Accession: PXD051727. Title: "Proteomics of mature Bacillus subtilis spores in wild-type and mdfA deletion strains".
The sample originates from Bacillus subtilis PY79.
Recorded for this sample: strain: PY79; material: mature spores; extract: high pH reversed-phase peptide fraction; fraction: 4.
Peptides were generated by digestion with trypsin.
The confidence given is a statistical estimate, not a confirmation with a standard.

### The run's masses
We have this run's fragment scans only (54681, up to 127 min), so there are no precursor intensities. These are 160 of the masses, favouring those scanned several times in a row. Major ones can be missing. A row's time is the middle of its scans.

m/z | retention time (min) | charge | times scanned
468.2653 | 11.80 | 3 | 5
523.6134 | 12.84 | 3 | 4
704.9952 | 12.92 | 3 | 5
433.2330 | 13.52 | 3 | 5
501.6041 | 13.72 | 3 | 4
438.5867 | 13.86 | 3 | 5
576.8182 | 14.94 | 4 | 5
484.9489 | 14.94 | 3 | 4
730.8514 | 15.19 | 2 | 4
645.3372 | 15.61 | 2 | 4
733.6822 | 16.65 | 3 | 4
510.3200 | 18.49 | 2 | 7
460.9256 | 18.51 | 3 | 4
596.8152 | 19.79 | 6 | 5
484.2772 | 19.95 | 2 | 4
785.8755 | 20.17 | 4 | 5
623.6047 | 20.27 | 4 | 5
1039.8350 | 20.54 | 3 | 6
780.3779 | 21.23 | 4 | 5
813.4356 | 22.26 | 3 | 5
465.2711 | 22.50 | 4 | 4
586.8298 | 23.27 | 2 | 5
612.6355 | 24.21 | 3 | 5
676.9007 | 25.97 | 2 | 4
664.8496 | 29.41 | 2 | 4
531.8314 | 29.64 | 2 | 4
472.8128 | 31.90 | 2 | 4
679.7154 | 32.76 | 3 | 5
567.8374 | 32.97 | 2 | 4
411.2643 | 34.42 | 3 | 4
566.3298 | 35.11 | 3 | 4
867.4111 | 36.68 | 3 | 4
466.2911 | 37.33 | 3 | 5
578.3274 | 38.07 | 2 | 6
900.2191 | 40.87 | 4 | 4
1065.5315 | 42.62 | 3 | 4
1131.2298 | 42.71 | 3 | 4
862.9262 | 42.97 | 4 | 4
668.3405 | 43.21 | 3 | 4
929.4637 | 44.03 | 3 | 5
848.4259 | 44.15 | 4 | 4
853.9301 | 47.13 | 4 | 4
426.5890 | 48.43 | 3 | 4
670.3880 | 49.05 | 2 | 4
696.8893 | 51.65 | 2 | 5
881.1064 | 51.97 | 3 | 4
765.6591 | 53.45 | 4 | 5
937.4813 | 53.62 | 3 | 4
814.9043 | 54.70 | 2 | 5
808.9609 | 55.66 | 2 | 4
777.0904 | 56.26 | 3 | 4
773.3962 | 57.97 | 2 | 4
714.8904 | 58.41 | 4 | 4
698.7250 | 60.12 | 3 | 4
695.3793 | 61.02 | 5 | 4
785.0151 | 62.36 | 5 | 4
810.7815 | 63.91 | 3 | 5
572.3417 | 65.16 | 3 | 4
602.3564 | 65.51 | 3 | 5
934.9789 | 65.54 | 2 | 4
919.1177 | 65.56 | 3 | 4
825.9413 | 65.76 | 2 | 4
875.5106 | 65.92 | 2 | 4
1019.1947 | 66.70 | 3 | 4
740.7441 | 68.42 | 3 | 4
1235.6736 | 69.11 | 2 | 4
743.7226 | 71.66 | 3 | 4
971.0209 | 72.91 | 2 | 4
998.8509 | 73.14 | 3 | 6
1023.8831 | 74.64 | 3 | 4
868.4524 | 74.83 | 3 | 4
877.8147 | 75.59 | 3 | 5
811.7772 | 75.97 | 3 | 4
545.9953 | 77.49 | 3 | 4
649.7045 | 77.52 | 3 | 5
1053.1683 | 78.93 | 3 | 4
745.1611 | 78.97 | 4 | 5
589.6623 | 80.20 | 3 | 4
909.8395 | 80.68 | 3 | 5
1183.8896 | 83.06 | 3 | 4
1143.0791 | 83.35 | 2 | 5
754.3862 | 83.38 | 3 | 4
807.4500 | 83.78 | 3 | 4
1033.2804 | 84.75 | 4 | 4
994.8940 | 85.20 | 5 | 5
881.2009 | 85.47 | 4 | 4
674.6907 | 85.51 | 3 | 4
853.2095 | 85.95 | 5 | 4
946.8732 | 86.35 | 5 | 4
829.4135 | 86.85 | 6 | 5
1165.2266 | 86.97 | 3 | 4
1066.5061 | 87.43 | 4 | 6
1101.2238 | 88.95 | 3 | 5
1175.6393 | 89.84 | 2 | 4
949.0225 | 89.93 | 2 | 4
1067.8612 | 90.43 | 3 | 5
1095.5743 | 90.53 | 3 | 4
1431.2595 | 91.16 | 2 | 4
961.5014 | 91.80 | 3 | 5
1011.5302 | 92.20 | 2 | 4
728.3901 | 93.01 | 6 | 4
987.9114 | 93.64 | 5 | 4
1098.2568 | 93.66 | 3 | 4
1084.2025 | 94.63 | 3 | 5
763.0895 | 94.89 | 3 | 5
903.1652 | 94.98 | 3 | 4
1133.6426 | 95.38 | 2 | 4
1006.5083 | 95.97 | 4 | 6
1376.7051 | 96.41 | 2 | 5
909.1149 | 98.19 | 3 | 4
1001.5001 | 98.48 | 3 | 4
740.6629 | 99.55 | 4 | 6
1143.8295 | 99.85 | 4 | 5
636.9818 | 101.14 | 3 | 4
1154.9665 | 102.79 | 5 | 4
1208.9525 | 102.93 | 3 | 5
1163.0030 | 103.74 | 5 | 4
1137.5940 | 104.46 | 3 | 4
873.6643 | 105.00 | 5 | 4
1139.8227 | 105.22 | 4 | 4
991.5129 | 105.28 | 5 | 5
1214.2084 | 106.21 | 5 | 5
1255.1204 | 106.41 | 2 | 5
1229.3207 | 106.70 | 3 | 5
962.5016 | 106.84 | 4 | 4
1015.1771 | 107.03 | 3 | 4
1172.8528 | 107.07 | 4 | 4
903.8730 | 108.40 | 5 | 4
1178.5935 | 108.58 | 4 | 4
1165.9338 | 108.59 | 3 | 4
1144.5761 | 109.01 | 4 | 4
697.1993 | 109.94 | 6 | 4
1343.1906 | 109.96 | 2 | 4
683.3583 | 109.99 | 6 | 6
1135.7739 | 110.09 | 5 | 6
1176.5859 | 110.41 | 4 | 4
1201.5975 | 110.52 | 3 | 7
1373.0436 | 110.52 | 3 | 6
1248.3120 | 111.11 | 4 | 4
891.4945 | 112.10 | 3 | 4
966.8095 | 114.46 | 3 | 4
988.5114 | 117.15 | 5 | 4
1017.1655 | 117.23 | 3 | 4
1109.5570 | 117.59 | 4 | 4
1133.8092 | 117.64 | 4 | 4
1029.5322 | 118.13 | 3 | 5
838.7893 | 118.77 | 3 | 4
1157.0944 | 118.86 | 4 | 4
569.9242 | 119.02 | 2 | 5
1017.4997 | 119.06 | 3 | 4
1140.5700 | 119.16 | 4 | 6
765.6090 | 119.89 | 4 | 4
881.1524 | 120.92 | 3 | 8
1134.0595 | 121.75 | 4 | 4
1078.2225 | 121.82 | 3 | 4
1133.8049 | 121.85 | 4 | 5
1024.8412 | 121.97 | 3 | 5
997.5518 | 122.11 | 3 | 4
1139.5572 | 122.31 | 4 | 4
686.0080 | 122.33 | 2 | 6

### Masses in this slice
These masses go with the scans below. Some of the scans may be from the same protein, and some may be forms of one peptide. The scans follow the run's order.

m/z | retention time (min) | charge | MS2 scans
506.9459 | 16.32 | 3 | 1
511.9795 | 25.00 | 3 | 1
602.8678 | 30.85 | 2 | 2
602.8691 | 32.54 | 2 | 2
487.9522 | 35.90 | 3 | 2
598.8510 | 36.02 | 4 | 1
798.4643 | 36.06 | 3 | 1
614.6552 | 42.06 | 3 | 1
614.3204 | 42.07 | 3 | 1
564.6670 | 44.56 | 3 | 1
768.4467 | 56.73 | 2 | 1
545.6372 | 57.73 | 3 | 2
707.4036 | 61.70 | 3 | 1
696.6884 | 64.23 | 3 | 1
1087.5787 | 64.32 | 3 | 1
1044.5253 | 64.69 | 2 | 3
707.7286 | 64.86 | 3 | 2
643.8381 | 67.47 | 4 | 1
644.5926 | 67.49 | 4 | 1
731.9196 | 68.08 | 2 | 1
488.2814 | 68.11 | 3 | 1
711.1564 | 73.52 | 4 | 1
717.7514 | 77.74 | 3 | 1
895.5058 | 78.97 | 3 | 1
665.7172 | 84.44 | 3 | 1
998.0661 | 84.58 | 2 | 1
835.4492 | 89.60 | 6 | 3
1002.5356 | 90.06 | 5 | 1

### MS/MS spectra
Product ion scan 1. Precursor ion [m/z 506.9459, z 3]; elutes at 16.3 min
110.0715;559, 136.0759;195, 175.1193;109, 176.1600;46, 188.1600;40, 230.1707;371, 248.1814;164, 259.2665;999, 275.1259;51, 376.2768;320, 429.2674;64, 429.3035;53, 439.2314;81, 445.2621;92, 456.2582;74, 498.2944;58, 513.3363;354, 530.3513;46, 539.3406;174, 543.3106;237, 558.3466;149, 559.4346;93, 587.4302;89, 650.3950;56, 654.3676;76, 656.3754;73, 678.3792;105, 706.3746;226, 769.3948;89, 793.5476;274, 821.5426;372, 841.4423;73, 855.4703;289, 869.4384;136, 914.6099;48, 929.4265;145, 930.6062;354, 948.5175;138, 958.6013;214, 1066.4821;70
Putative IDs:
  (+229.16)-AQNYYHHK(+229.16), very high, 99%
From: Ktr system potassium uptake protein A (ktrA, O32080)
Assigned peaks:
110.07,imm. H
136.08,imm. Y
230.17,intact tag
376.28,y1
429.27,b2
513.34,y2
543.31,b3
650.40,y3
678.38,a4
706.37,b4
841.44,a5
869.44,b5

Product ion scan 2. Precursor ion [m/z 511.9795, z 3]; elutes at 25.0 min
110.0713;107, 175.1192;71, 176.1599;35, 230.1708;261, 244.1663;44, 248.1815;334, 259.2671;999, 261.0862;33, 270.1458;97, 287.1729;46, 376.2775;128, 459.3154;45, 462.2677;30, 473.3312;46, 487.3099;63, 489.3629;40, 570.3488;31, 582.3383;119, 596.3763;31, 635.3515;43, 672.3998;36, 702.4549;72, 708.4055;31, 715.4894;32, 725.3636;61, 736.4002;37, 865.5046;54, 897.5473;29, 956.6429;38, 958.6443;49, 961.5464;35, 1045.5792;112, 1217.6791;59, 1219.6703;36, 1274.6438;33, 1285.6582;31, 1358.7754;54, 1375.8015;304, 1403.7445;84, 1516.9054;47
Putative IDs:
  (+229.16)-K(+229.16)DNNDIK(+229.16), low, 50%
  something unlisted, low, 50%
From: L-cystine-binding protein TcyA (tcyA, P42199), if the peptide is right
Assigned peaks:
230.17,intact tag
376.28,y1
489.36,y2
702.45,b2
1045.58,b5

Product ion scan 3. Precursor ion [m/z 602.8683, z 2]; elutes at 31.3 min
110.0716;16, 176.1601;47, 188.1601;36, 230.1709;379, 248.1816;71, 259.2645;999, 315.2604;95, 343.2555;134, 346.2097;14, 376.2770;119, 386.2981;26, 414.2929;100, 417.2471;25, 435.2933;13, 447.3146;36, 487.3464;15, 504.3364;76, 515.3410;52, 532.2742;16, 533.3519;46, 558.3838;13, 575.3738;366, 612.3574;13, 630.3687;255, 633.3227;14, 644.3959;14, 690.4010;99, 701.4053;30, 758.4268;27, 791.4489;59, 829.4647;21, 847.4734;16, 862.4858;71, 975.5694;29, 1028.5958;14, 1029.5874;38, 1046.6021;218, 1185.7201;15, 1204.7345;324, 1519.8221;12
Putative IDs:
  (+229.16)-LATDAGAK(+229.16), very high, 99%
From: L-cystine-binding protein TcyA (tcyA, P42199) (or a close relative)
Assigned peaks:
230.17,intact tag
315.26,a1
343.26,b1
376.28,y1
386.30,a2
414.29,b2
447.31,y2
487.35,a3
504.34,y3
515.34,b3
575.37,y4
612.36,b4-H2O
630.37,b4
690.40,y5
701.41,b5
758.43,b6
791.45,y6
829.46,b7
862.49,y7
1204.73,precursor

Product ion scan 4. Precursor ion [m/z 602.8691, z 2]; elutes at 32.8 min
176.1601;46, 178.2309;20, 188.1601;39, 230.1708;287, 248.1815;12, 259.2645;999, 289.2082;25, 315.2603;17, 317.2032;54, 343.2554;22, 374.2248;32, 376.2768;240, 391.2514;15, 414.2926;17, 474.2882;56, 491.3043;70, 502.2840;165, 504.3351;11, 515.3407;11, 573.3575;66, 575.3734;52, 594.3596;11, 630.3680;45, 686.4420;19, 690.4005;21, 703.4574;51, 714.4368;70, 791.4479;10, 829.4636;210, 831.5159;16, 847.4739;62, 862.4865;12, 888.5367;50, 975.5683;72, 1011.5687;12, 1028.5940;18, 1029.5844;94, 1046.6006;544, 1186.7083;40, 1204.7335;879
The same precursor as scan 3, but 2 min later. Recurring here: that scan's b4, b7, y1, y3, y4, y5, y6 and y7.
Putative IDs:
  (+229.16)-LATDAGAK(+229.16), high, 95%
From: L-cystine-binding protein TcyA (tcyA, P42199) (or a close relative)
Assigned peaks:
230.17,intact tag
315.26,a1
343.26,b1
376.28,y1
414.29,b2
504.34,y3
515.34,b3
575.37,y4
594.36,precursor-NH3++
630.37,b4
690.40,y5
791.45,y6
829.46,b7
862.49,y7
1204.73,precursor
Further peaks fit a co-eluting peptide: (+229.16)-SGQVLDK(+229.16), charge 2, m/z 602.87; its peaks: b2 374.22, y2 491.30, b3 502.28, y4 703.46, b5 714.44, y5 831.52, y6 888.54

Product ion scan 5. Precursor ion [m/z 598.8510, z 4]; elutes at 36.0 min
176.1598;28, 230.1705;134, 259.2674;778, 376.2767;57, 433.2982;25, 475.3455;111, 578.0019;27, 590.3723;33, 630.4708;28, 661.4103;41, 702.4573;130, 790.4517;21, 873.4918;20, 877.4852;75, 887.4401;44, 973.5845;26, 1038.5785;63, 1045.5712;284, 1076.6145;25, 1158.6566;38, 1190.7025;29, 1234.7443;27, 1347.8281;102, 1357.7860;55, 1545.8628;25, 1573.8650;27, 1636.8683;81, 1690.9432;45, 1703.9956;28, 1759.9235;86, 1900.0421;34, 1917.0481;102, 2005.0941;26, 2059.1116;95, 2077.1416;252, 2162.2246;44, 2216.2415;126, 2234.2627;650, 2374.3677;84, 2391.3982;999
Putative IDs:
  (+229.16)-K(+229.16)DNNDIK(+229.16)SEADVK(+229.16), very high, 99%
From: L-cystine-binding protein TcyA (tcyA, P42199)
Assigned peaks:
230.17,intact tag
376.28,y1
475.35,y2
578.00,b9+++
590.37,y3
661.41,y4
702.46,b2
790.45,y5
877.49,y6
1045.57,b5
1158.66,b6
1234.74,y7
1347.83,y8
1690.94,y11
1900.04,b11-H2O

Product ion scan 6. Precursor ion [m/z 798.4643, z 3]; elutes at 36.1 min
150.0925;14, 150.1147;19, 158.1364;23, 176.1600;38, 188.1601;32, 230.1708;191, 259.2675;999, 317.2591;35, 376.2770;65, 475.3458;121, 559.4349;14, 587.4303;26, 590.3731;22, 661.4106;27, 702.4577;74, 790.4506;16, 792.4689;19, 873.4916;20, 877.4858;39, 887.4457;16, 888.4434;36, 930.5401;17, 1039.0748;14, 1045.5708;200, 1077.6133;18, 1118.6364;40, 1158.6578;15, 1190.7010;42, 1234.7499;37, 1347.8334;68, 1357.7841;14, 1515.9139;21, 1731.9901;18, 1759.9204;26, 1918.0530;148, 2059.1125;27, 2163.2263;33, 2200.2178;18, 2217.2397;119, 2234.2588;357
Putative IDs:
  (+229.16)-K(+229.16)DNNDIK(+229.16)SEADVK(+229.16) at M+1, very high, 99%
From: L-cystine-binding protein TcyA (tcyA, P42199)
Assigned peaks:
230.17,intact tag
376.28,y1
475.35,y2
559.43,a1
587.43,b1
590.37,y3
661.41,y4
702.46,b2
790.45,y5
877.49,y6
930.54,b4
1045.57,b5
1158.66,b6
1234.75,y7
1347.83,y8
1515.91,b7
1731.99,b9
1918.05,b11

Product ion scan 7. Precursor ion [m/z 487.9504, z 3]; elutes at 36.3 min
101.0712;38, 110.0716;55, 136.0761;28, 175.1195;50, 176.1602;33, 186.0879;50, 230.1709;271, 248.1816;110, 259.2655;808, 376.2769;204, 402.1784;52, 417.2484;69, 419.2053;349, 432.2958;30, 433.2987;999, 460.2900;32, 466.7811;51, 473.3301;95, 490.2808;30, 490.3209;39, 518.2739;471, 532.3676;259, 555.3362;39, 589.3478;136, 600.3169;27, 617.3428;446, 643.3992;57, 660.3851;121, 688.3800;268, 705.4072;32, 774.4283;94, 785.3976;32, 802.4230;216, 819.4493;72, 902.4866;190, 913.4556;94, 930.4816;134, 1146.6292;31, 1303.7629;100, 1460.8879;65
Putative IDs:
  RFDVVANQVGK(+229.16), very high, 99%
From: L-cystine-binding protein TcyA (tcyA, P42199)
Assigned peaks:
101.07,imm. Q
186.09,AN internal
230.17,intact tag
376.28,y1
402.18,b3-NH3
419.21,b3
433.30,y2
490.28,a4
518.27,b4
532.37,y3
589.35,a5
600.32,b5-NH3
617.34,b5
643.40,y4-NH3
660.39,a6
688.38,b6
774.43,a7
785.40,b7-NH3
802.42,b7
902.49,a8
913.46,b8-NH3
930.48,b8

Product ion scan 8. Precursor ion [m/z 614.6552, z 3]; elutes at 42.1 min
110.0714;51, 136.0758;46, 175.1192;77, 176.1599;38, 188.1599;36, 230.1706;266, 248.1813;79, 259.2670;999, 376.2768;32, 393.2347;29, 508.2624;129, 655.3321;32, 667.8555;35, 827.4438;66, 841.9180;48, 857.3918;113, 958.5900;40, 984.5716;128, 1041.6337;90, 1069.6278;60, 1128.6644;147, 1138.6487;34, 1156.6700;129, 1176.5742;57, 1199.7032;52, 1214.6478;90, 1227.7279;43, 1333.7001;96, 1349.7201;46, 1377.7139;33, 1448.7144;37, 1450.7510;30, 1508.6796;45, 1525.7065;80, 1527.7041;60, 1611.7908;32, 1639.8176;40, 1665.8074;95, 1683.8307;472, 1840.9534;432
Putative IDs:
  (+229.16)-YDFSDK(+229.16)YTTSR at M+1, very high, 99%
From: L-cystine-binding protein TcyA (tcyA, P42199)
Assigned peaks:
136.08,imm. Y
175.12,y1
230.17,intact tag
393.23,b1
508.26,b2
655.33,b3
857.39,b5
984.57,y6
1214.65,b6
1333.70,y9
1349.72,a7
1377.71,b7
1448.71,y10
1840.95,precursor

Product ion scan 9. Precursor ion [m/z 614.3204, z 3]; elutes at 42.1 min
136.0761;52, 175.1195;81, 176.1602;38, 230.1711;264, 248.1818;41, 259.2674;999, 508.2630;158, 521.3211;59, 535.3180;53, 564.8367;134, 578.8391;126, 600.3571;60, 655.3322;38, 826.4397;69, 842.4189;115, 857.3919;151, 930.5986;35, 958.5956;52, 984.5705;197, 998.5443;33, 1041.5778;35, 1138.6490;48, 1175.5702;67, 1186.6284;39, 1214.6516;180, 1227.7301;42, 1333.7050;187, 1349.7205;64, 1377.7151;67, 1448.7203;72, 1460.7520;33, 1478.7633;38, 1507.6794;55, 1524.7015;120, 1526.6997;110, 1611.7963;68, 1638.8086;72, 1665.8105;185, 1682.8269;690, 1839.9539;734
Putative IDs:
  (+229.16)-YDFSDK(+229.16)YTTSR, very high, 99%
From: L-cystine-binding protein TcyA (tcyA, P42199)
Assigned peaks:
136.08,imm. Y
175.12,y1
230.17,intact tag
508.26,b2
655.33,b3
857.39,b5
984.57,y6
1186.63,y8
1214.65,b6
1333.71,y9
1349.72,a7
1377.72,b7
1448.72,y10
1460.75,b8-H2O
1478.76,b8

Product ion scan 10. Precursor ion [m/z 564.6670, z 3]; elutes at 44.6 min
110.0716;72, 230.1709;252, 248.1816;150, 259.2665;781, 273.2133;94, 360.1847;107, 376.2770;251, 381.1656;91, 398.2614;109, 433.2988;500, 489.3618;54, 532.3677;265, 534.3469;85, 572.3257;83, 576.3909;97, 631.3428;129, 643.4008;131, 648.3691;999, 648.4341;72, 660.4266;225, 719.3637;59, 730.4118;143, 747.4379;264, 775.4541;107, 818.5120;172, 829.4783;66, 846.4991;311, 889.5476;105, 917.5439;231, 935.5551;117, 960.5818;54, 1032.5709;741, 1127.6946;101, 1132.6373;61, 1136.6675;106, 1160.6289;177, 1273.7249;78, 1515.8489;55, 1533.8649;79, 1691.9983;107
Against scan 7, the neutral mass is about 230.15 Da heavier. Shared peaks include scan 7's y1, y2 and y3. Moved by the same mass: scan 7's b7 to 1032.57, b8 to 1160.63.
Putative IDs:
  (+229.16)-RFDVVAN(+0.98)QVGK(+229.16), very high, 99%
From: L-cystine-binding protein TcyA (tcyA, P42199)
Assigned peaks:
230.17,intact tag
376.28,y1
433.30,y2
532.37,y3
631.34,b3-NH3
643.40,y4-NH3
648.37,b3
660.43,y4
730.41,b4-NH3
747.44,b4
775.45,y5
818.51,a5
829.48,b5-NH3
846.50,b5
889.55,a6
917.54,b6
1032.57,b7
1132.64,a8
1160.63,b8
1692.00,precursor

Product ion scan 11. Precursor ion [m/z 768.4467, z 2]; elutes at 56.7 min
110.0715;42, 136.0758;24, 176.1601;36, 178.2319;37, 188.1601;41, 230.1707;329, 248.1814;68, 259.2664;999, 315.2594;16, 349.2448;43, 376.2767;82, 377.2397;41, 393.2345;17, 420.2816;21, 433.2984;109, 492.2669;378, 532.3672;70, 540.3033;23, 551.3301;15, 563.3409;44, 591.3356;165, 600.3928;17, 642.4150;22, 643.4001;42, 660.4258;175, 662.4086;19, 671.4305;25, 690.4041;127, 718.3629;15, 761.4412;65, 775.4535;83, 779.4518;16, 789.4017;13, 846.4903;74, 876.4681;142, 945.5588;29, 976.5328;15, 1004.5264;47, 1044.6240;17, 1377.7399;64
Relative to scan 10, the neutral mass is about 156.10 Da lighter. Recurring here: that scan's y1, y2, y3, y4 and y5. Moved by the same mass: scan 10's b3 to 492.27 (b2 here), b4 to 591.34 (b3 here), b5 to 690.40 (b4 here), b6 to 761.44 (b5 here), b7 to 876.47 (b6 here).
Putative IDs:
  (+229.16)-FDVVAN(+0.98)QVGK(+229.16), very high, 99%
From: L-cystine-binding protein TcyA (tcyA, P42199)
Assigned peaks:
230.17,intact tag
349.24,a1
376.28,y1
377.24,b1
433.30,y2
492.27,b2
532.37,y3
563.34,a3
591.34,b3
642.42,y4-H2O
643.40,y4-NH3
660.43,y4
662.41,a4
690.40,b4
761.44,b5
775.45,y5
846.49,y6
876.47,b6
945.56,y7
976.53,a7
1004.53,b7
1044.62,y8

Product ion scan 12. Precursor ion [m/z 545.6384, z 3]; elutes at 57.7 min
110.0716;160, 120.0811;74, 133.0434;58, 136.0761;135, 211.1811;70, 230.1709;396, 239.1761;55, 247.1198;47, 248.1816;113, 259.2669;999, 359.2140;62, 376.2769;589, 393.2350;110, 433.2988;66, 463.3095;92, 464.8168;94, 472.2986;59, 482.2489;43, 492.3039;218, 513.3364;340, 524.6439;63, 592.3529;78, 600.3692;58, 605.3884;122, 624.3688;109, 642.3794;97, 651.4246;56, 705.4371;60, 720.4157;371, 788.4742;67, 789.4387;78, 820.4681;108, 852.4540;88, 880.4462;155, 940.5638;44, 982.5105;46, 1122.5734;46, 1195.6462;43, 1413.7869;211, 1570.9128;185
Putative IDs:
  (+229.16)-YVIDC(+57.02)LEHK(+229.16), very high, 99%
From: Arabinose metabolism transcriptional repressor (araR, P96711)
Assigned peaks:
110.07,imm. H
133.04,imm. C(cam)
136.08,imm. Y
230.17,intact tag
376.28,y1
393.24,b1
492.30,b2
513.34,y2
605.39,b3
624.37,y3-H2O
642.38,y3
720.42,b4
852.45,a5
880.45,b5
1122.57,b7

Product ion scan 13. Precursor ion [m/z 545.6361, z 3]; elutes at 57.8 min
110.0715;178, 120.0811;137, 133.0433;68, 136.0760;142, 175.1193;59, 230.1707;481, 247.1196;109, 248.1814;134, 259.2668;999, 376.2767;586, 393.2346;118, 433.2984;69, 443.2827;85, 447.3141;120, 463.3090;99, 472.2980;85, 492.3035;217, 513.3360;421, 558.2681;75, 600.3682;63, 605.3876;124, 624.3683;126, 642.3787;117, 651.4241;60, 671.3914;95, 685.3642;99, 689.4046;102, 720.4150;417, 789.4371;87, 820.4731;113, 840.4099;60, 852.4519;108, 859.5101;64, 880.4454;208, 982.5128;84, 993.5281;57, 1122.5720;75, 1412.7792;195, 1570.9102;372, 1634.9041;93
The same precursor as scan 12 and at about the same time. The peaks in common include that scan's b2, b3, b4, b5, b7, y1, y2 and y3.
Putative IDs:
  (+229.16)-YVIDC(+57.02)LEHK(+229.16), very high, 99%
From: Arabinose metabolism transcriptional repressor (araR, P96711)
Assigned peaks:
110.07,imm. H
133.04,imm. C(cam)
136.08,imm. Y
230.17,intact tag
376.28,y1
393.23,b1
492.30,b2
513.34,y2
605.39,b3
624.37,y3-H2O
642.38,y3
720.42,b4
852.45,a5
880.45,b5
993.53,b6
1122.57,b7
1634.90,precursor

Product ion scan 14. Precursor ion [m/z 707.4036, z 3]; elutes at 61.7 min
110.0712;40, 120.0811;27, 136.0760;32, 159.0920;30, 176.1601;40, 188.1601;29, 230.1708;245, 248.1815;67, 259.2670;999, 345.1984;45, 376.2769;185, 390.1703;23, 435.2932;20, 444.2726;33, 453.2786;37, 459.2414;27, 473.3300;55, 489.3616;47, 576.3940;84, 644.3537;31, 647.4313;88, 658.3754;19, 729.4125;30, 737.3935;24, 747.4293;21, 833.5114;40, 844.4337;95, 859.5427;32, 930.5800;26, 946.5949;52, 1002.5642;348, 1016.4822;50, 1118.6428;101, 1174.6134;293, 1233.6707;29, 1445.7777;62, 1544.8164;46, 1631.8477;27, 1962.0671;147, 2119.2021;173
Putative IDs:
  (+229.16)-DNAK(+229.16)DGDLWASIK(+229.16), very high, 99%
From: L-cystine-binding protein TcyA (tcyA, P42199)
Assigned peaks:
159.09,imm. W
230.17,intact tag
345.20,b1
376.28,y1
444.27,b4++
459.24,b2
489.36,y2
576.39,y3
644.35,b8++
647.43,y4
658.38,NAK(+229.16)D internal
737.39,b9++
833.51,y5
946.59,y6
1002.56,b5
1118.64,y8
1174.61,b7
1233.67,y9
1544.82,b10
1631.85,b11

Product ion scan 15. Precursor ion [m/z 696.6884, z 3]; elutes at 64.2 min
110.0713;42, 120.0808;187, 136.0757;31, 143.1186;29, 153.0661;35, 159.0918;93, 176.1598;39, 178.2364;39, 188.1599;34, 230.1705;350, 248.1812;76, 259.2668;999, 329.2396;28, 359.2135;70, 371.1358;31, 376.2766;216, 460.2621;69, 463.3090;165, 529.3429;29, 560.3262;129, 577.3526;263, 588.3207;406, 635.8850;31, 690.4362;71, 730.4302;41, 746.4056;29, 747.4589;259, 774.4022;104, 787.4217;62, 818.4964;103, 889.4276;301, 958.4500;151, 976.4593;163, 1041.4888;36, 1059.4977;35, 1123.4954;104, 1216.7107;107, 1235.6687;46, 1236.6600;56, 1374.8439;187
Putative IDs:
  (+229.16)-ETQWDSM(+15.99)FAGLNSK(+229.16), very high, 99%
From: L-cystine-binding protein TcyA (tcyA, P42199)
Assigned peaks:
120.08,imm. F
159.09,imm. W
230.17,intact tag
359.21,b1
376.28,y1
460.26,b2
463.31,y2
560.33,a3
577.35,y3
588.32,b3
690.44,y4
730.43,y5-NH3
746.41,a4
747.46,y5
774.40,b4
818.50,y6
889.43,b5
958.45,b6-H2O
976.46,b6
1059.50,b7-CH4SO
1123.50,b7

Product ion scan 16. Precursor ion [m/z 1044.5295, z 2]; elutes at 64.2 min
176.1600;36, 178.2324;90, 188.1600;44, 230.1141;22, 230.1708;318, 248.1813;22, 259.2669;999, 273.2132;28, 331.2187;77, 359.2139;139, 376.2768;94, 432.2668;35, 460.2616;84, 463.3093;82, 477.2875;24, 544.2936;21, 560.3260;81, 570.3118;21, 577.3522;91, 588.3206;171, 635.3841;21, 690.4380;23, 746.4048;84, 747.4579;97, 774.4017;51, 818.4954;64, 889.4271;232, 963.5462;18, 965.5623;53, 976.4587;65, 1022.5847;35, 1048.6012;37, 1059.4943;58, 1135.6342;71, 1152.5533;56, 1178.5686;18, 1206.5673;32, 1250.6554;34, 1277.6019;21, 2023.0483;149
Same neutral mass as scan 15, in a different charge state and at about the same time. Recurring here: scan 15's b5, b6, y1, y2, y3, y4, y5 and y6.
Putative IDs:
  (+229.16)-ETQWDSM(+15.99)FAGLNSK(+229.16), very high, 99%
From: L-cystine-binding protein TcyA (tcyA, P42199)
Assigned peaks:
230.17,intact tag
331.22,a1
359.21,b1
376.28,y1
432.27,a2
460.26,b2
463.31,y2
560.33,a3
570.31,b3-H2O
577.35,y3
588.32,b3
690.44,y4
746.40,a4
747.46,y5
774.40,b4
818.50,y6
889.43,b5
965.56,y7
976.46,b6
1048.60,y8-CH4SO
1059.49,b7-CH4SO
1135.63,y9-CH4SO
1206.57,b8-CH4SO
1250.66,y10-CH4SO
1277.60,b9-CH4SO

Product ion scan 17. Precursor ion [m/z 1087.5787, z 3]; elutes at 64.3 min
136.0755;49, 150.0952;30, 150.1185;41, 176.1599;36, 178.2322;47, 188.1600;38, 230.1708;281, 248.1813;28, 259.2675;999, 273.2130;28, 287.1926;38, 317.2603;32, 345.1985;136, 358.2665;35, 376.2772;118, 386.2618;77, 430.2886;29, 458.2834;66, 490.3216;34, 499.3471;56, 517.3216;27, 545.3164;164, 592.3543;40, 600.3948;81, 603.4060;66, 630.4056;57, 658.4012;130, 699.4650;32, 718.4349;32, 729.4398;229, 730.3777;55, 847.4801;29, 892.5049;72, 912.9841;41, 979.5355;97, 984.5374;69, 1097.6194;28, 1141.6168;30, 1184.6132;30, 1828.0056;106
Putative IDs:
  (+229.16)-GVLTVGTEGTYEPFTYHDK(+229.16)DTDK(+229.16), high, 90%
From: L-cystine-binding protein TcyA (tcyA, P42199)
Assigned peaks:
136.08,imm. Y
230.17,intact tag
287.19,b1
358.27,a2
376.28,y1
386.26,b2
499.35,b3
592.35,y3
600.39,b4
699.47,b5
912.98,y11++

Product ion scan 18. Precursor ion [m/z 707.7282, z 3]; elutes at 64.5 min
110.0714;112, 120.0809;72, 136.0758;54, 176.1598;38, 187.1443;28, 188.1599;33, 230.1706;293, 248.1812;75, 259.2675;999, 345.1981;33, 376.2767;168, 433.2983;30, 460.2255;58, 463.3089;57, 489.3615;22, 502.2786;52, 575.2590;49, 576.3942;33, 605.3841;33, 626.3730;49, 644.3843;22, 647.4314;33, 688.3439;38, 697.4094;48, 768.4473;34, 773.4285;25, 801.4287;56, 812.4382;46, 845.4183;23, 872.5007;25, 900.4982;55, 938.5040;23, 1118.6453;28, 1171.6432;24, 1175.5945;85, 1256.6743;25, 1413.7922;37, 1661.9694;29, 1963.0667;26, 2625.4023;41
Against scan 14, this peptide measures about 0.97 Da heavier. Shared peaks include that scan's b1, y1, y2, y3, y4 and y8. Shifted by that mass: that scan's b2 to 460.23, b7 to 1175.59.
Putative IDs:
  (+229.16)-DN(+0.98)AK(+229.16)DGDLWASIK(+229.16), very high, 99%
From: L-cystine-binding protein TcyA (tcyA, P42199)
Assigned peaks:
230.17,intact tag
345.20,b1
376.28,y1
460.23,b2
489.36,y2
502.28,b5++
576.39,y3
647.43,y4
1118.65,y8
1175.59,b7
1661.97,y11

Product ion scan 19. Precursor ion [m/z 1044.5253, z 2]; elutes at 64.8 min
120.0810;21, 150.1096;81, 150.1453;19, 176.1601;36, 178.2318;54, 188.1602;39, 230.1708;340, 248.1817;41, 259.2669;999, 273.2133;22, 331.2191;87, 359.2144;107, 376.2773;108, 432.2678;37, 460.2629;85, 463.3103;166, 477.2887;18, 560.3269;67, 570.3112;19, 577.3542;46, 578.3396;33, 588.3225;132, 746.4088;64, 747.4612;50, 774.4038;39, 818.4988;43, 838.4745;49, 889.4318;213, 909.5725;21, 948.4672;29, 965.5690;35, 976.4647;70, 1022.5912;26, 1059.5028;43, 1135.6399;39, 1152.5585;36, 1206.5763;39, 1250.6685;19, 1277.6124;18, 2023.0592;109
The same neutral mass as scan 15, in a different charge state. Shared peaks include that scan's b4, b5, b6, y1, y2, y3, y5 and y6.
Putative IDs:
  (+229.16)-ETQWDSM(+15.99)FAGLNSK(+229.16), very high, 99%
From: L-cystine-binding protein TcyA (tcyA, P42199)
Assigned peaks:
120.08,imm. F
230.17,intact tag
331.22,a1
359.21,b1
376.28,y1
432.27,a2
460.26,b2
463.31,y2
560.33,a3
570.31,b3-H2O
577.35,y3
588.32,b3
746.41,a4
747.46,y5
774.40,b4
818.50,y6
889.43,b5
948.47,a6
965.57,y7
976.46,b6
1059.50,b7-CH4SO
1135.64,y9-CH4SO
1206.58,b8-CH4SO
1250.67,y10-CH4SO
1277.61,b9-CH4SO

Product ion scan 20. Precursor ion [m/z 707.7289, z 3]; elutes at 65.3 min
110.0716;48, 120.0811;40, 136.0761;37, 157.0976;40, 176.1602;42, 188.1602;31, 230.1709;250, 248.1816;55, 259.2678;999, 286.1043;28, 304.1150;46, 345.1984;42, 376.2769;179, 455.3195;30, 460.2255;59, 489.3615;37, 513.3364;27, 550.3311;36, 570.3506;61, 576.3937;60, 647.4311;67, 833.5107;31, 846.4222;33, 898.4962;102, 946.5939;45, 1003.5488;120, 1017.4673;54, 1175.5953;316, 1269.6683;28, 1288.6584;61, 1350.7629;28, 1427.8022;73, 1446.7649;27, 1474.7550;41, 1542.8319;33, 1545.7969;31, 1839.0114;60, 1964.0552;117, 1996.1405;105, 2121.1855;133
Same precursor as scan 18. Recurring here: scan 18's b1, b2, b7, y1, y2, y3 and y4.
Putative IDs:
  (+229.16)-DN(+0.98)AK(+229.16)DGDLWASIK(+229.16), very high, 99%
From: L-cystine-binding protein TcyA (tcyA, P42199)
Assigned peaks:
230.17,intact tag
345.20,b1
376.28,y1
460.23,b2
489.36,y2
576.39,y3
647.43,y4
833.51,y5
946.59,y6
1003.55,b5
1175.60,b7
1446.76,a9
1474.76,b9
1545.80,b10
2121.19,precursor

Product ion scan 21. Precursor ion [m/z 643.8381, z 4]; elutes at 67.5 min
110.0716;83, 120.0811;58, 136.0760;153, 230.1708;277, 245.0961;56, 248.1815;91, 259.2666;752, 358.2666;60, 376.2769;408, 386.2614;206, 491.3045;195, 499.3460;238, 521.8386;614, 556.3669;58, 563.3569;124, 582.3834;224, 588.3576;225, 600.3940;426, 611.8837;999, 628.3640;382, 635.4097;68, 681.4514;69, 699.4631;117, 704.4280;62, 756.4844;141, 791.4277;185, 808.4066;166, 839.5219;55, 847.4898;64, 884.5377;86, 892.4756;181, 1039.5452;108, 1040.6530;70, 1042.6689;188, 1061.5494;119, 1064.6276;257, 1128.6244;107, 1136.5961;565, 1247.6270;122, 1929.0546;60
Compared with scan 17, the neutral mass is about 688.39 Da lighter. The peaks in common include that scan's b2, b3, b4, b5 and y1.
Putative IDs:
  (+229.16)-GVLTVGTEGTYEPFTYHDK(+229.16), very high, 99%
From: L-cystine-binding protein TcyA (tcyA, P42199)
Assigned peaks:
110.07,imm. H
120.08,imm. F
136.08,imm. Y
230.17,intact tag
358.27,a2
376.28,y1
386.26,b2
491.30,y2
499.35,b3
582.38,b4-H2O
600.39,b4
628.36,y3
681.45,b5-H2O
699.46,b5
756.48,b6
791.43,y4
839.52,b7-H2O
892.48,y5
1039.55,y6
1136.60,y7
1247.63,y8-H2O

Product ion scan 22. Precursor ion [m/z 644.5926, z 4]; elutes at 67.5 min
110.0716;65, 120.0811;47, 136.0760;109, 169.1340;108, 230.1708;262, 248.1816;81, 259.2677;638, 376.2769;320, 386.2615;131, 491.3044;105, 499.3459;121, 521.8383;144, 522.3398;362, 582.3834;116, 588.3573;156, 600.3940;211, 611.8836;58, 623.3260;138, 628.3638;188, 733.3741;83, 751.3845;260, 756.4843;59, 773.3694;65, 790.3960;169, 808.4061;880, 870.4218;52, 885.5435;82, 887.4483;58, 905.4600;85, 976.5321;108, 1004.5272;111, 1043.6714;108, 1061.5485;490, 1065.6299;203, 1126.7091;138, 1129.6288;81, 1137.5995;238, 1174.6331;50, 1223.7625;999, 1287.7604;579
Putative IDs:
  (+229.16)-GVLTVGTEGTYEPFTYHDK(+229.16) at M+3, high, 90%
From: L-cystine-binding protein TcyA (tcyA, P42199)
Assigned peaks:
110.07,imm. H
120.08,imm. F
136.08,imm. Y
230.17,intact tag
376.28,y1
386.26,b2
491.30,y2
499.35,b3
582.38,b4-H2O
600.39,b4
628.36,y3
756.48,b6

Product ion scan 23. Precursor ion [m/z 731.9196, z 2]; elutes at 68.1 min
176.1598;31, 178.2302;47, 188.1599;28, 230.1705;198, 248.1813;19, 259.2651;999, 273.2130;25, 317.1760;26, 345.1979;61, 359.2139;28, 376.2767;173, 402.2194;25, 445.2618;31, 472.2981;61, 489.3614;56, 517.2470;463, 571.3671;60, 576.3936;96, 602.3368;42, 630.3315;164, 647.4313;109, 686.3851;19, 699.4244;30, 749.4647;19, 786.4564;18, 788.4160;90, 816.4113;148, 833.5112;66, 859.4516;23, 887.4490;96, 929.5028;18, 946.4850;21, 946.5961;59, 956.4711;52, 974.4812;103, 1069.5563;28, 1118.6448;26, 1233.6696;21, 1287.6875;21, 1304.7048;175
Against scan 14, the neutral mass is about 657.36 Da lighter. Shared peaks include scan 14's b1, y1, y2, y3, y4, y5, y6 and y8. Moved by the same mass: that scan's b7 to 517.25 (b3 here), b10 to 887.45 (b6 here), b11 to 974.48 (b7 here).
Putative IDs:
  (+229.16)-DGDLWASIK(+229.16), very high, 99%
From: L-cystine-binding protein TcyA (tcyA, P42199)
Assigned peaks:
230.17,intact tag
345.20,b1
376.28,y1
402.22,b2
489.36,y2
517.25,b3
576.39,y3
602.34,a4
630.33,b4
647.43,y4
788.42,a5
816.41,b5
833.51,y5
859.45,a6
887.45,b6
946.49,a7
946.60,y6
956.47,b7-H2O
974.48,b7
1069.56,b8-H2O
1118.64,y8

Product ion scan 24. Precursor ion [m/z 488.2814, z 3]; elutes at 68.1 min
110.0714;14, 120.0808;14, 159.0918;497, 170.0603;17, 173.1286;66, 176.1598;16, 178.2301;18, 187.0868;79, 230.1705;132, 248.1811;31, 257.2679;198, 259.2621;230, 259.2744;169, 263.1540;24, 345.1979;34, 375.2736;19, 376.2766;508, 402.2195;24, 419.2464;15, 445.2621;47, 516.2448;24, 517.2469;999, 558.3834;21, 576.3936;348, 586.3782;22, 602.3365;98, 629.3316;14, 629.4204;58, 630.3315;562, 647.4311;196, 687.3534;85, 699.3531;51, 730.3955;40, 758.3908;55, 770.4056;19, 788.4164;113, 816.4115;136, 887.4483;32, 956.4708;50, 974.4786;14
Same neutral mass as scan 23, at another charge and at about the same time. Recurring here: scan 23's b3, b4, b5, b6, b7, y1, y3 and y4.
Putative IDs:
  (+229.16)-DGDLWASIK(+229.16), very high, 99%
From: L-cystine-binding protein TcyA (tcyA, P42199)
Assigned peaks:
159.09,imm. W
230.17,intact tag
345.20,b1
376.28,y1
402.22,b2
517.25,b3
558.38,y3-H2O
576.39,y3
602.34,a4
629.42,y4-H2O
630.33,b4
647.43,y4
788.42,a5
816.41,b5
887.45,b6
956.47,b7-H2O
974.48,b7

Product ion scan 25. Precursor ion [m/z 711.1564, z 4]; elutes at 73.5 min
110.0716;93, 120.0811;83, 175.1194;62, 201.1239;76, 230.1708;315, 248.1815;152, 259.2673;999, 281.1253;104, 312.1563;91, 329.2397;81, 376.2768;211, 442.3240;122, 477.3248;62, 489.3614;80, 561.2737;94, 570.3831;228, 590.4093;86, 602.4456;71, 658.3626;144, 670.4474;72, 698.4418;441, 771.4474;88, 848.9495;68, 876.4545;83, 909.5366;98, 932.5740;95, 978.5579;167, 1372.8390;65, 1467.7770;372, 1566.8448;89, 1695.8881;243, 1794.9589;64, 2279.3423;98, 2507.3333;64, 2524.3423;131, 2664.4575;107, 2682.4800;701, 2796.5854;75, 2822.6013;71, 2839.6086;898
Putative IDs:
  (+229.16)-DTDK(+229.16)LTGYDVEVITEVAK(+229.16)R at M+2, high, 90%
From: L-cystine-binding protein TcyA (tcyA, P42199)
Assigned peaks:
175.12,y1
230.17,intact tag
561.27,b3
932.57,y6
1372.84,y10
1467.78,b9
1566.84,b10
1695.89,b11
1794.96,b12
2279.34,y16
2839.61,precursor

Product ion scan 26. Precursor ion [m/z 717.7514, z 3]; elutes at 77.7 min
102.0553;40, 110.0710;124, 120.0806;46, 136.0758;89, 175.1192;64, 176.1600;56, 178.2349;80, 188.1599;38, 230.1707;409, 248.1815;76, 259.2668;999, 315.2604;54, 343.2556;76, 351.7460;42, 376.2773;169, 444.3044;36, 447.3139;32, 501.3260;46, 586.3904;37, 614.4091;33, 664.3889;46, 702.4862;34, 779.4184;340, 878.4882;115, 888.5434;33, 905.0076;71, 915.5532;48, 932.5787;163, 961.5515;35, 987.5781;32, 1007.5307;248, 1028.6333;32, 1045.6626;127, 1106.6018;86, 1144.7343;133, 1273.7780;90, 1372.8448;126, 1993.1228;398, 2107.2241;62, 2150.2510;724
Putative IDs:
  (+229.16)-LTGYDVEVITEVAK(+229.16)R, very high, 99%
From: L-cystine-binding protein TcyA (tcyA, P42199)
Assigned peaks:
102.06,imm. E
136.08,imm. Y
175.12,y1
230.17,intact tag
315.26,a1
343.26,b1
351.75,y4++
444.30,b2
501.33,b3
586.39,y3-NH3
664.39,b4
702.49,y4
779.42,b5
878.49,b6
905.01,y14++
915.55,y6-NH3
932.58,y6
1007.53,b7
1028.63,y7-NH3
1045.66,y7
1106.60,b8
1144.73,y8
1273.78,y9
1372.84,y10

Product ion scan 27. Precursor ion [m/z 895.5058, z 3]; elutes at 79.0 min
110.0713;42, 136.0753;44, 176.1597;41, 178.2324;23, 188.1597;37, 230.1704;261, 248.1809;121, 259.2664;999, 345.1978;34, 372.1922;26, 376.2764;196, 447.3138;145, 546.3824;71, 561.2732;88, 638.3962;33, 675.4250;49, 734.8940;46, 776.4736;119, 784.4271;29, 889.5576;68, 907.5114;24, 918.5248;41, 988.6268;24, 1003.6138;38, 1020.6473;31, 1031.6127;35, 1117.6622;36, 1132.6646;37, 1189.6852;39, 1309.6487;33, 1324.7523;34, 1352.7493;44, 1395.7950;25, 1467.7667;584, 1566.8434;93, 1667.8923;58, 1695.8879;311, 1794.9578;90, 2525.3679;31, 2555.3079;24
Putative IDs:
  (+229.16)-DTDK(+229.16)LTGYDVEVITEVAK(+229.16) at M+1, very high, 99%
From: L-cystine-binding protein TcyA (tcyA, P42199)
Assigned peaks:
136.08,imm. Y
230.17,intact tag
345.20,b1
376.28,y1
447.31,y2
546.38,y3
561.27,b3
675.43,y4
776.47,y5
889.56,y6
918.52,b4
988.63,y7
1003.61,a5
1031.61,b5
1117.66,y8
1132.66,b6
1189.69,b7
1324.75,a8
1352.75,b8
1467.77,b9
1566.84,b10
1667.89,a11
1695.89,b11
1794.96,b12

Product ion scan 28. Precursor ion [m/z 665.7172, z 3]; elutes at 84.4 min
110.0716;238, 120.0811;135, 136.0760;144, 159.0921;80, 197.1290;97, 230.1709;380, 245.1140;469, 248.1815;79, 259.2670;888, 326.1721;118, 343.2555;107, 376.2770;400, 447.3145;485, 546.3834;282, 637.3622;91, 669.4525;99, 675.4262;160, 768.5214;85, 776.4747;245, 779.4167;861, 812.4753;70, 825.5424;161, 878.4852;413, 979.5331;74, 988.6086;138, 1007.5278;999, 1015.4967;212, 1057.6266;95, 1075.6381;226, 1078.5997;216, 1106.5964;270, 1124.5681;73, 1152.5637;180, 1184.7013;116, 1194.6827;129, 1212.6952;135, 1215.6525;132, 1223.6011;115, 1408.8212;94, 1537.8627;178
Relative to scan 26, this peptide measures about 156.10 Da lighter. Recurring here: scan 26's b1, b5, b6, b7 and b8. Shifted by that mass: scan 26's y4 to 546.38 (y3 here), y6 to 776.47 (y5 here).
Putative IDs:
  (+229.16)-LTGYDVEVITEVAK(+229.16), very high, 99%
From: L-cystine-binding protein TcyA (tcyA, P42199)
Assigned peaks:
136.08,imm. Y
230.17,intact tag
343.26,b1
376.28,y1
447.31,y2
546.38,y3
675.43,y4
776.47,y5
779.42,b5
878.49,b6
979.53,a7
1007.53,b7
1078.60,a8
1106.60,b8

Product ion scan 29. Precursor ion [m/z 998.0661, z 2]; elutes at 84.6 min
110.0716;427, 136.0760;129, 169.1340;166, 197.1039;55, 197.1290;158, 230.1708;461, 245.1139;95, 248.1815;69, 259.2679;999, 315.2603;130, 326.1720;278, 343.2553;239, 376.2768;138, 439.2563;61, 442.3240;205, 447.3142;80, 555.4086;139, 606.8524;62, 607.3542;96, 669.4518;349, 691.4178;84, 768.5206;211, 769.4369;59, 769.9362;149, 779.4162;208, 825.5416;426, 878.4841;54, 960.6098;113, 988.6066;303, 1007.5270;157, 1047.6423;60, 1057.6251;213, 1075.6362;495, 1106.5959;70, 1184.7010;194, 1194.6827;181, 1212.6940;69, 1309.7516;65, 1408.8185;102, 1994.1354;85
Same neutral mass as scan 28, at another charge and at about the same time. The peaks in common include that scan's b1, b5, b6, b7, b8, y1 and y2.
Putative IDs:
  (+229.16)-LTGYDVEVITEVAK(+229.16), high, 90%
From: L-cystine-binding protein TcyA (tcyA, P42199)
Assigned peaks:
136.08,imm. Y
230.17,intact tag
315.26,a1
343.26,b1
376.28,y1
447.31,y2
779.42,b5
878.48,b6
1007.53,b7
1106.60,b8

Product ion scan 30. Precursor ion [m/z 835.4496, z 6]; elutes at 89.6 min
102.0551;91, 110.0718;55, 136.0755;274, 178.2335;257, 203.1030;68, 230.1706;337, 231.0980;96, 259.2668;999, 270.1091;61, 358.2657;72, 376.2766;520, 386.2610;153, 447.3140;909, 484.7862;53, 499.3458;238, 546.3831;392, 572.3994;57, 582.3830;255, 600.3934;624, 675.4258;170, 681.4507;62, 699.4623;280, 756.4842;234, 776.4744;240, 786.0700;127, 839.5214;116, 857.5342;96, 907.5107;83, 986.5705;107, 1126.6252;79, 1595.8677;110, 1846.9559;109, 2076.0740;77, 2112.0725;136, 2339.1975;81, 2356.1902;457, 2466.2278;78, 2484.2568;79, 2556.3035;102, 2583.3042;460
Relative to scan 17, this peptide measures about 1746.94 Da heavier. Shared peaks include that scan's b2, b3, b4, b5 and y1.
Putative IDs:
  (+229.16)-GVLTVGTEGTYEPFTYHDK(+229.16)DTDK(+229.16)LTGYDVEVITEVAK(+229.16), high, 90%
From: L-cystine-binding protein TcyA (tcyA, P42199)
Assigned peaks:
102.06,imm. E
110.07,imm. H
136.08,imm. Y
203.10,TE-CO internal
230.17,intact tag
231.10,TE internal
358.27,a2
376.28,y1
386.26,b2
447.31,y2
499.35,b3
546.38,y3
572.40,a4
582.38,b4-H2O
600.39,b4
675.43,y4
681.45,b5-H2O
699.46,b5
756.48,b6
776.47,y5
839.52,b7-H2O
857.53,b7
986.57,b8
1126.63,b10-H2O
2076.07,y30++

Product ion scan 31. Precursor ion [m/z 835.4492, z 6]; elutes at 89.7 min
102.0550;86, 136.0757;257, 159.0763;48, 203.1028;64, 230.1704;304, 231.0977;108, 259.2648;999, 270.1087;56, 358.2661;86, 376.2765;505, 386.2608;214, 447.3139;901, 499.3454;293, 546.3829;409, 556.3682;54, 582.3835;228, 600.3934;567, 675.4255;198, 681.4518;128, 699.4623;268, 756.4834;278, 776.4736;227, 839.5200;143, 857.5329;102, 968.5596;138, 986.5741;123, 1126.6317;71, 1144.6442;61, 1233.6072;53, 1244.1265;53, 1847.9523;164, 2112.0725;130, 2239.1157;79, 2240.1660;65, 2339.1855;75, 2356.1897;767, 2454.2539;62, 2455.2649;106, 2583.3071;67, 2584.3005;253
Same precursor as scan 30 and at about the same time. Recurring here: that scan's b6, b7, b8, y1, y2, y3, y4 and y5.
Putative IDs:
  (+229.16)-GVLTVGTEGTYEPFTYHDK(+229.16)DTDK(+229.16)LTGYDVEVITEVAK(+229.16), high, 90%
From: L-cystine-binding protein TcyA (tcyA, P42199)
Assigned peaks:
102.06,imm. E
136.08,imm. Y
159.08,GT internal
203.10,TE-CO internal
230.17,intact tag
231.10,TE internal
358.27,a2
376.28,y1
386.26,b2
447.31,y2
499.35,b3
546.38,y3
582.38,b4-H2O
600.39,b4
675.43,y4
681.45,b5-H2O
699.46,b5
756.48,b6
776.47,y5
839.52,b7-H2O
857.53,b7
968.56,b8-H2O
986.57,b8
1126.63,b10-H2O
1144.64,b10

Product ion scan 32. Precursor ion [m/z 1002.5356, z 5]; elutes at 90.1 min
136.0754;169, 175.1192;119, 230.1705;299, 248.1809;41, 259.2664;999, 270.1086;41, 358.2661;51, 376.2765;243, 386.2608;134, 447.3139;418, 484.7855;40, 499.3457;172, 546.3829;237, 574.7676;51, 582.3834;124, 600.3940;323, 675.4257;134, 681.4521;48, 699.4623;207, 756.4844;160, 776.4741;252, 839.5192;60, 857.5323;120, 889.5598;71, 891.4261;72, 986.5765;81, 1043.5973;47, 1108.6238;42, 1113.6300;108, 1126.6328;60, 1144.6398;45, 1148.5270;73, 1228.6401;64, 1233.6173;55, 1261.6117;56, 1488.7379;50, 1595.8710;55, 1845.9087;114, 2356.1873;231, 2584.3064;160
Putative IDs:
  (+229.16)-GVLTVGTEGTYEPFTYHDK(+229.16)DTDK(+229.16)LTGYDVEVITEVAK(+229.16) at M+1, high, 90%
From: L-cystine-binding protein TcyA (tcyA, P42199)
Assigned peaks:
136.08,imm. Y
230.17,intact tag
358.27,a2
376.28,y1
386.26,b2
447.31,y2
499.35,b3
546.38,y3
582.38,b4-H2O
600.39,b4
675.43,y4
681.45,b5-H2O
699.46,b5
756.48,b6
776.47,y5
839.52,b7-H2O
857.53,b7
889.56,y6
986.58,b8
1043.60,b9
1126.63,b10-H2O
1144.64,b10

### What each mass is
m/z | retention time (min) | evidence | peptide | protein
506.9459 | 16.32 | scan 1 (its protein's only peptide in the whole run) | (+229.16)-AQNYYHHK(+229.16) | ktrA (rests on one peptide)
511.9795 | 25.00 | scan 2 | (+229.16)-K(+229.16)DNNDIK(+229.16) (uncertain) | tcyA, if the peptide is right
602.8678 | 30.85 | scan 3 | (+229.16)-LATDAGAK(+229.16) | tcyA (or a close relative)
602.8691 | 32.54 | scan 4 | (+229.16)-LATDAGAK(+229.16) | tcyA (or a close relative)
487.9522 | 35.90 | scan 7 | RFDVVANQVGK(+229.16) | tcyA
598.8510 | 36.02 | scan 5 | (+229.16)-K(+229.16)DNNDIK(+229.16)SEADVK(+229.16) | tcyA
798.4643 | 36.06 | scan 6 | (+229.16)-K(+229.16)DNNDIK(+229.16)SEADVK(+229.16) at M+1 | tcyA
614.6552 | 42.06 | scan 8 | (+229.16)-YDFSDK(+229.16)YTTSR at M+1 | tcyA
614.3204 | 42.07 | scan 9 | (+229.16)-YDFSDK(+229.16)YTTSR | tcyA
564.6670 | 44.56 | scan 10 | (+229.16)-RFDVVAN(+0.98)QVGK(+229.16) | tcyA
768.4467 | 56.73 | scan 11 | (+229.16)-FDVVAN(+0.98)QVGK(+229.16) | tcyA
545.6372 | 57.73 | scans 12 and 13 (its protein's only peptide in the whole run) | (+229.16)-YVIDC(+57.02)LEHK(+229.16) | araR (rests on one peptide)
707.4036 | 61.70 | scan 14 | (+229.16)-DNAK(+229.16)DGDLWASIK(+229.16) | tcyA
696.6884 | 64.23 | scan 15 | (+229.16)-ETQWDSM(+15.99)FAGLNSK(+229.16) | tcyA
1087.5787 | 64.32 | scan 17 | (+229.16)-GVLTVGTEGTYEPFTYHDK(+229.16)DTDK(+229.16) | tcyA
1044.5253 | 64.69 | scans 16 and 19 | (+229.16)-ETQWDSM(+15.99)FAGLNSK(+229.16) | tcyA
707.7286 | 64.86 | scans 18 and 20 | (+229.16)-DN(+0.98)AK(+229.16)DGDLWASIK(+229.16) | tcyA
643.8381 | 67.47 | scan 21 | (+229.16)-GVLTVGTEGTYEPFTYHDK(+229.16) | tcyA
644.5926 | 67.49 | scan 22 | (+229.16)-GVLTVGTEGTYEPFTYHDK(+229.16) at M+3 | tcyA
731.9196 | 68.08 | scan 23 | (+229.16)-DGDLWASIK(+229.16) | tcyA
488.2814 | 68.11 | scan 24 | (+229.16)-DGDLWASIK(+229.16) | tcyA
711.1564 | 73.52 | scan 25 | (+229.16)-DTDK(+229.16)LTGYDVEVITEVAK(+229.16)R at M+2 | tcyA
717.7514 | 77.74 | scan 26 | (+229.16)-LTGYDVEVITEVAK(+229.16)R | tcyA
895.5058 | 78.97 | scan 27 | (+229.16)-DTDK(+229.16)LTGYDVEVITEVAK(+229.16) at M+1 | tcyA
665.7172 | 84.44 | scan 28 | (+229.16)-LTGYDVEVITEVAK(+229.16) | tcyA
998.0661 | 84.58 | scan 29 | (+229.16)-LTGYDVEVITEVAK(+229.16) | tcyA
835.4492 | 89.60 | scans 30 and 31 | (+229.16)-GVLTVGTEGTYEPFTYHDK(+229.16)DTDK(+229.16)LTGYDVEVITEVAK(+229.16) | tcyA
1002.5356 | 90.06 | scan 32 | (+229.16)-GVLTVGTEGTYEPFTYHDK(+229.16)DTDK(+229.16)LTGYDVEVITEVAK(+229.16) at M+1 | tcyA

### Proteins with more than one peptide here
- Scans 3, 4, 5, 6, 7, 8, 9, 10, 11, 14, 15, 16, 17, 18, 19, 20, 21, 22, 23, 24, 25, 26, 27, 28, 29, 30, 31 and 32: 15 peptides of L-cystine-binding protein TcyA (tcyA, P42199). These scans cover residues 30-42, 45-82, 91-115, 122-132, 139-151 and 166-173 of its 268 residues. 1 of the peptides could also come from a close relative. Scan 2 may belong here too.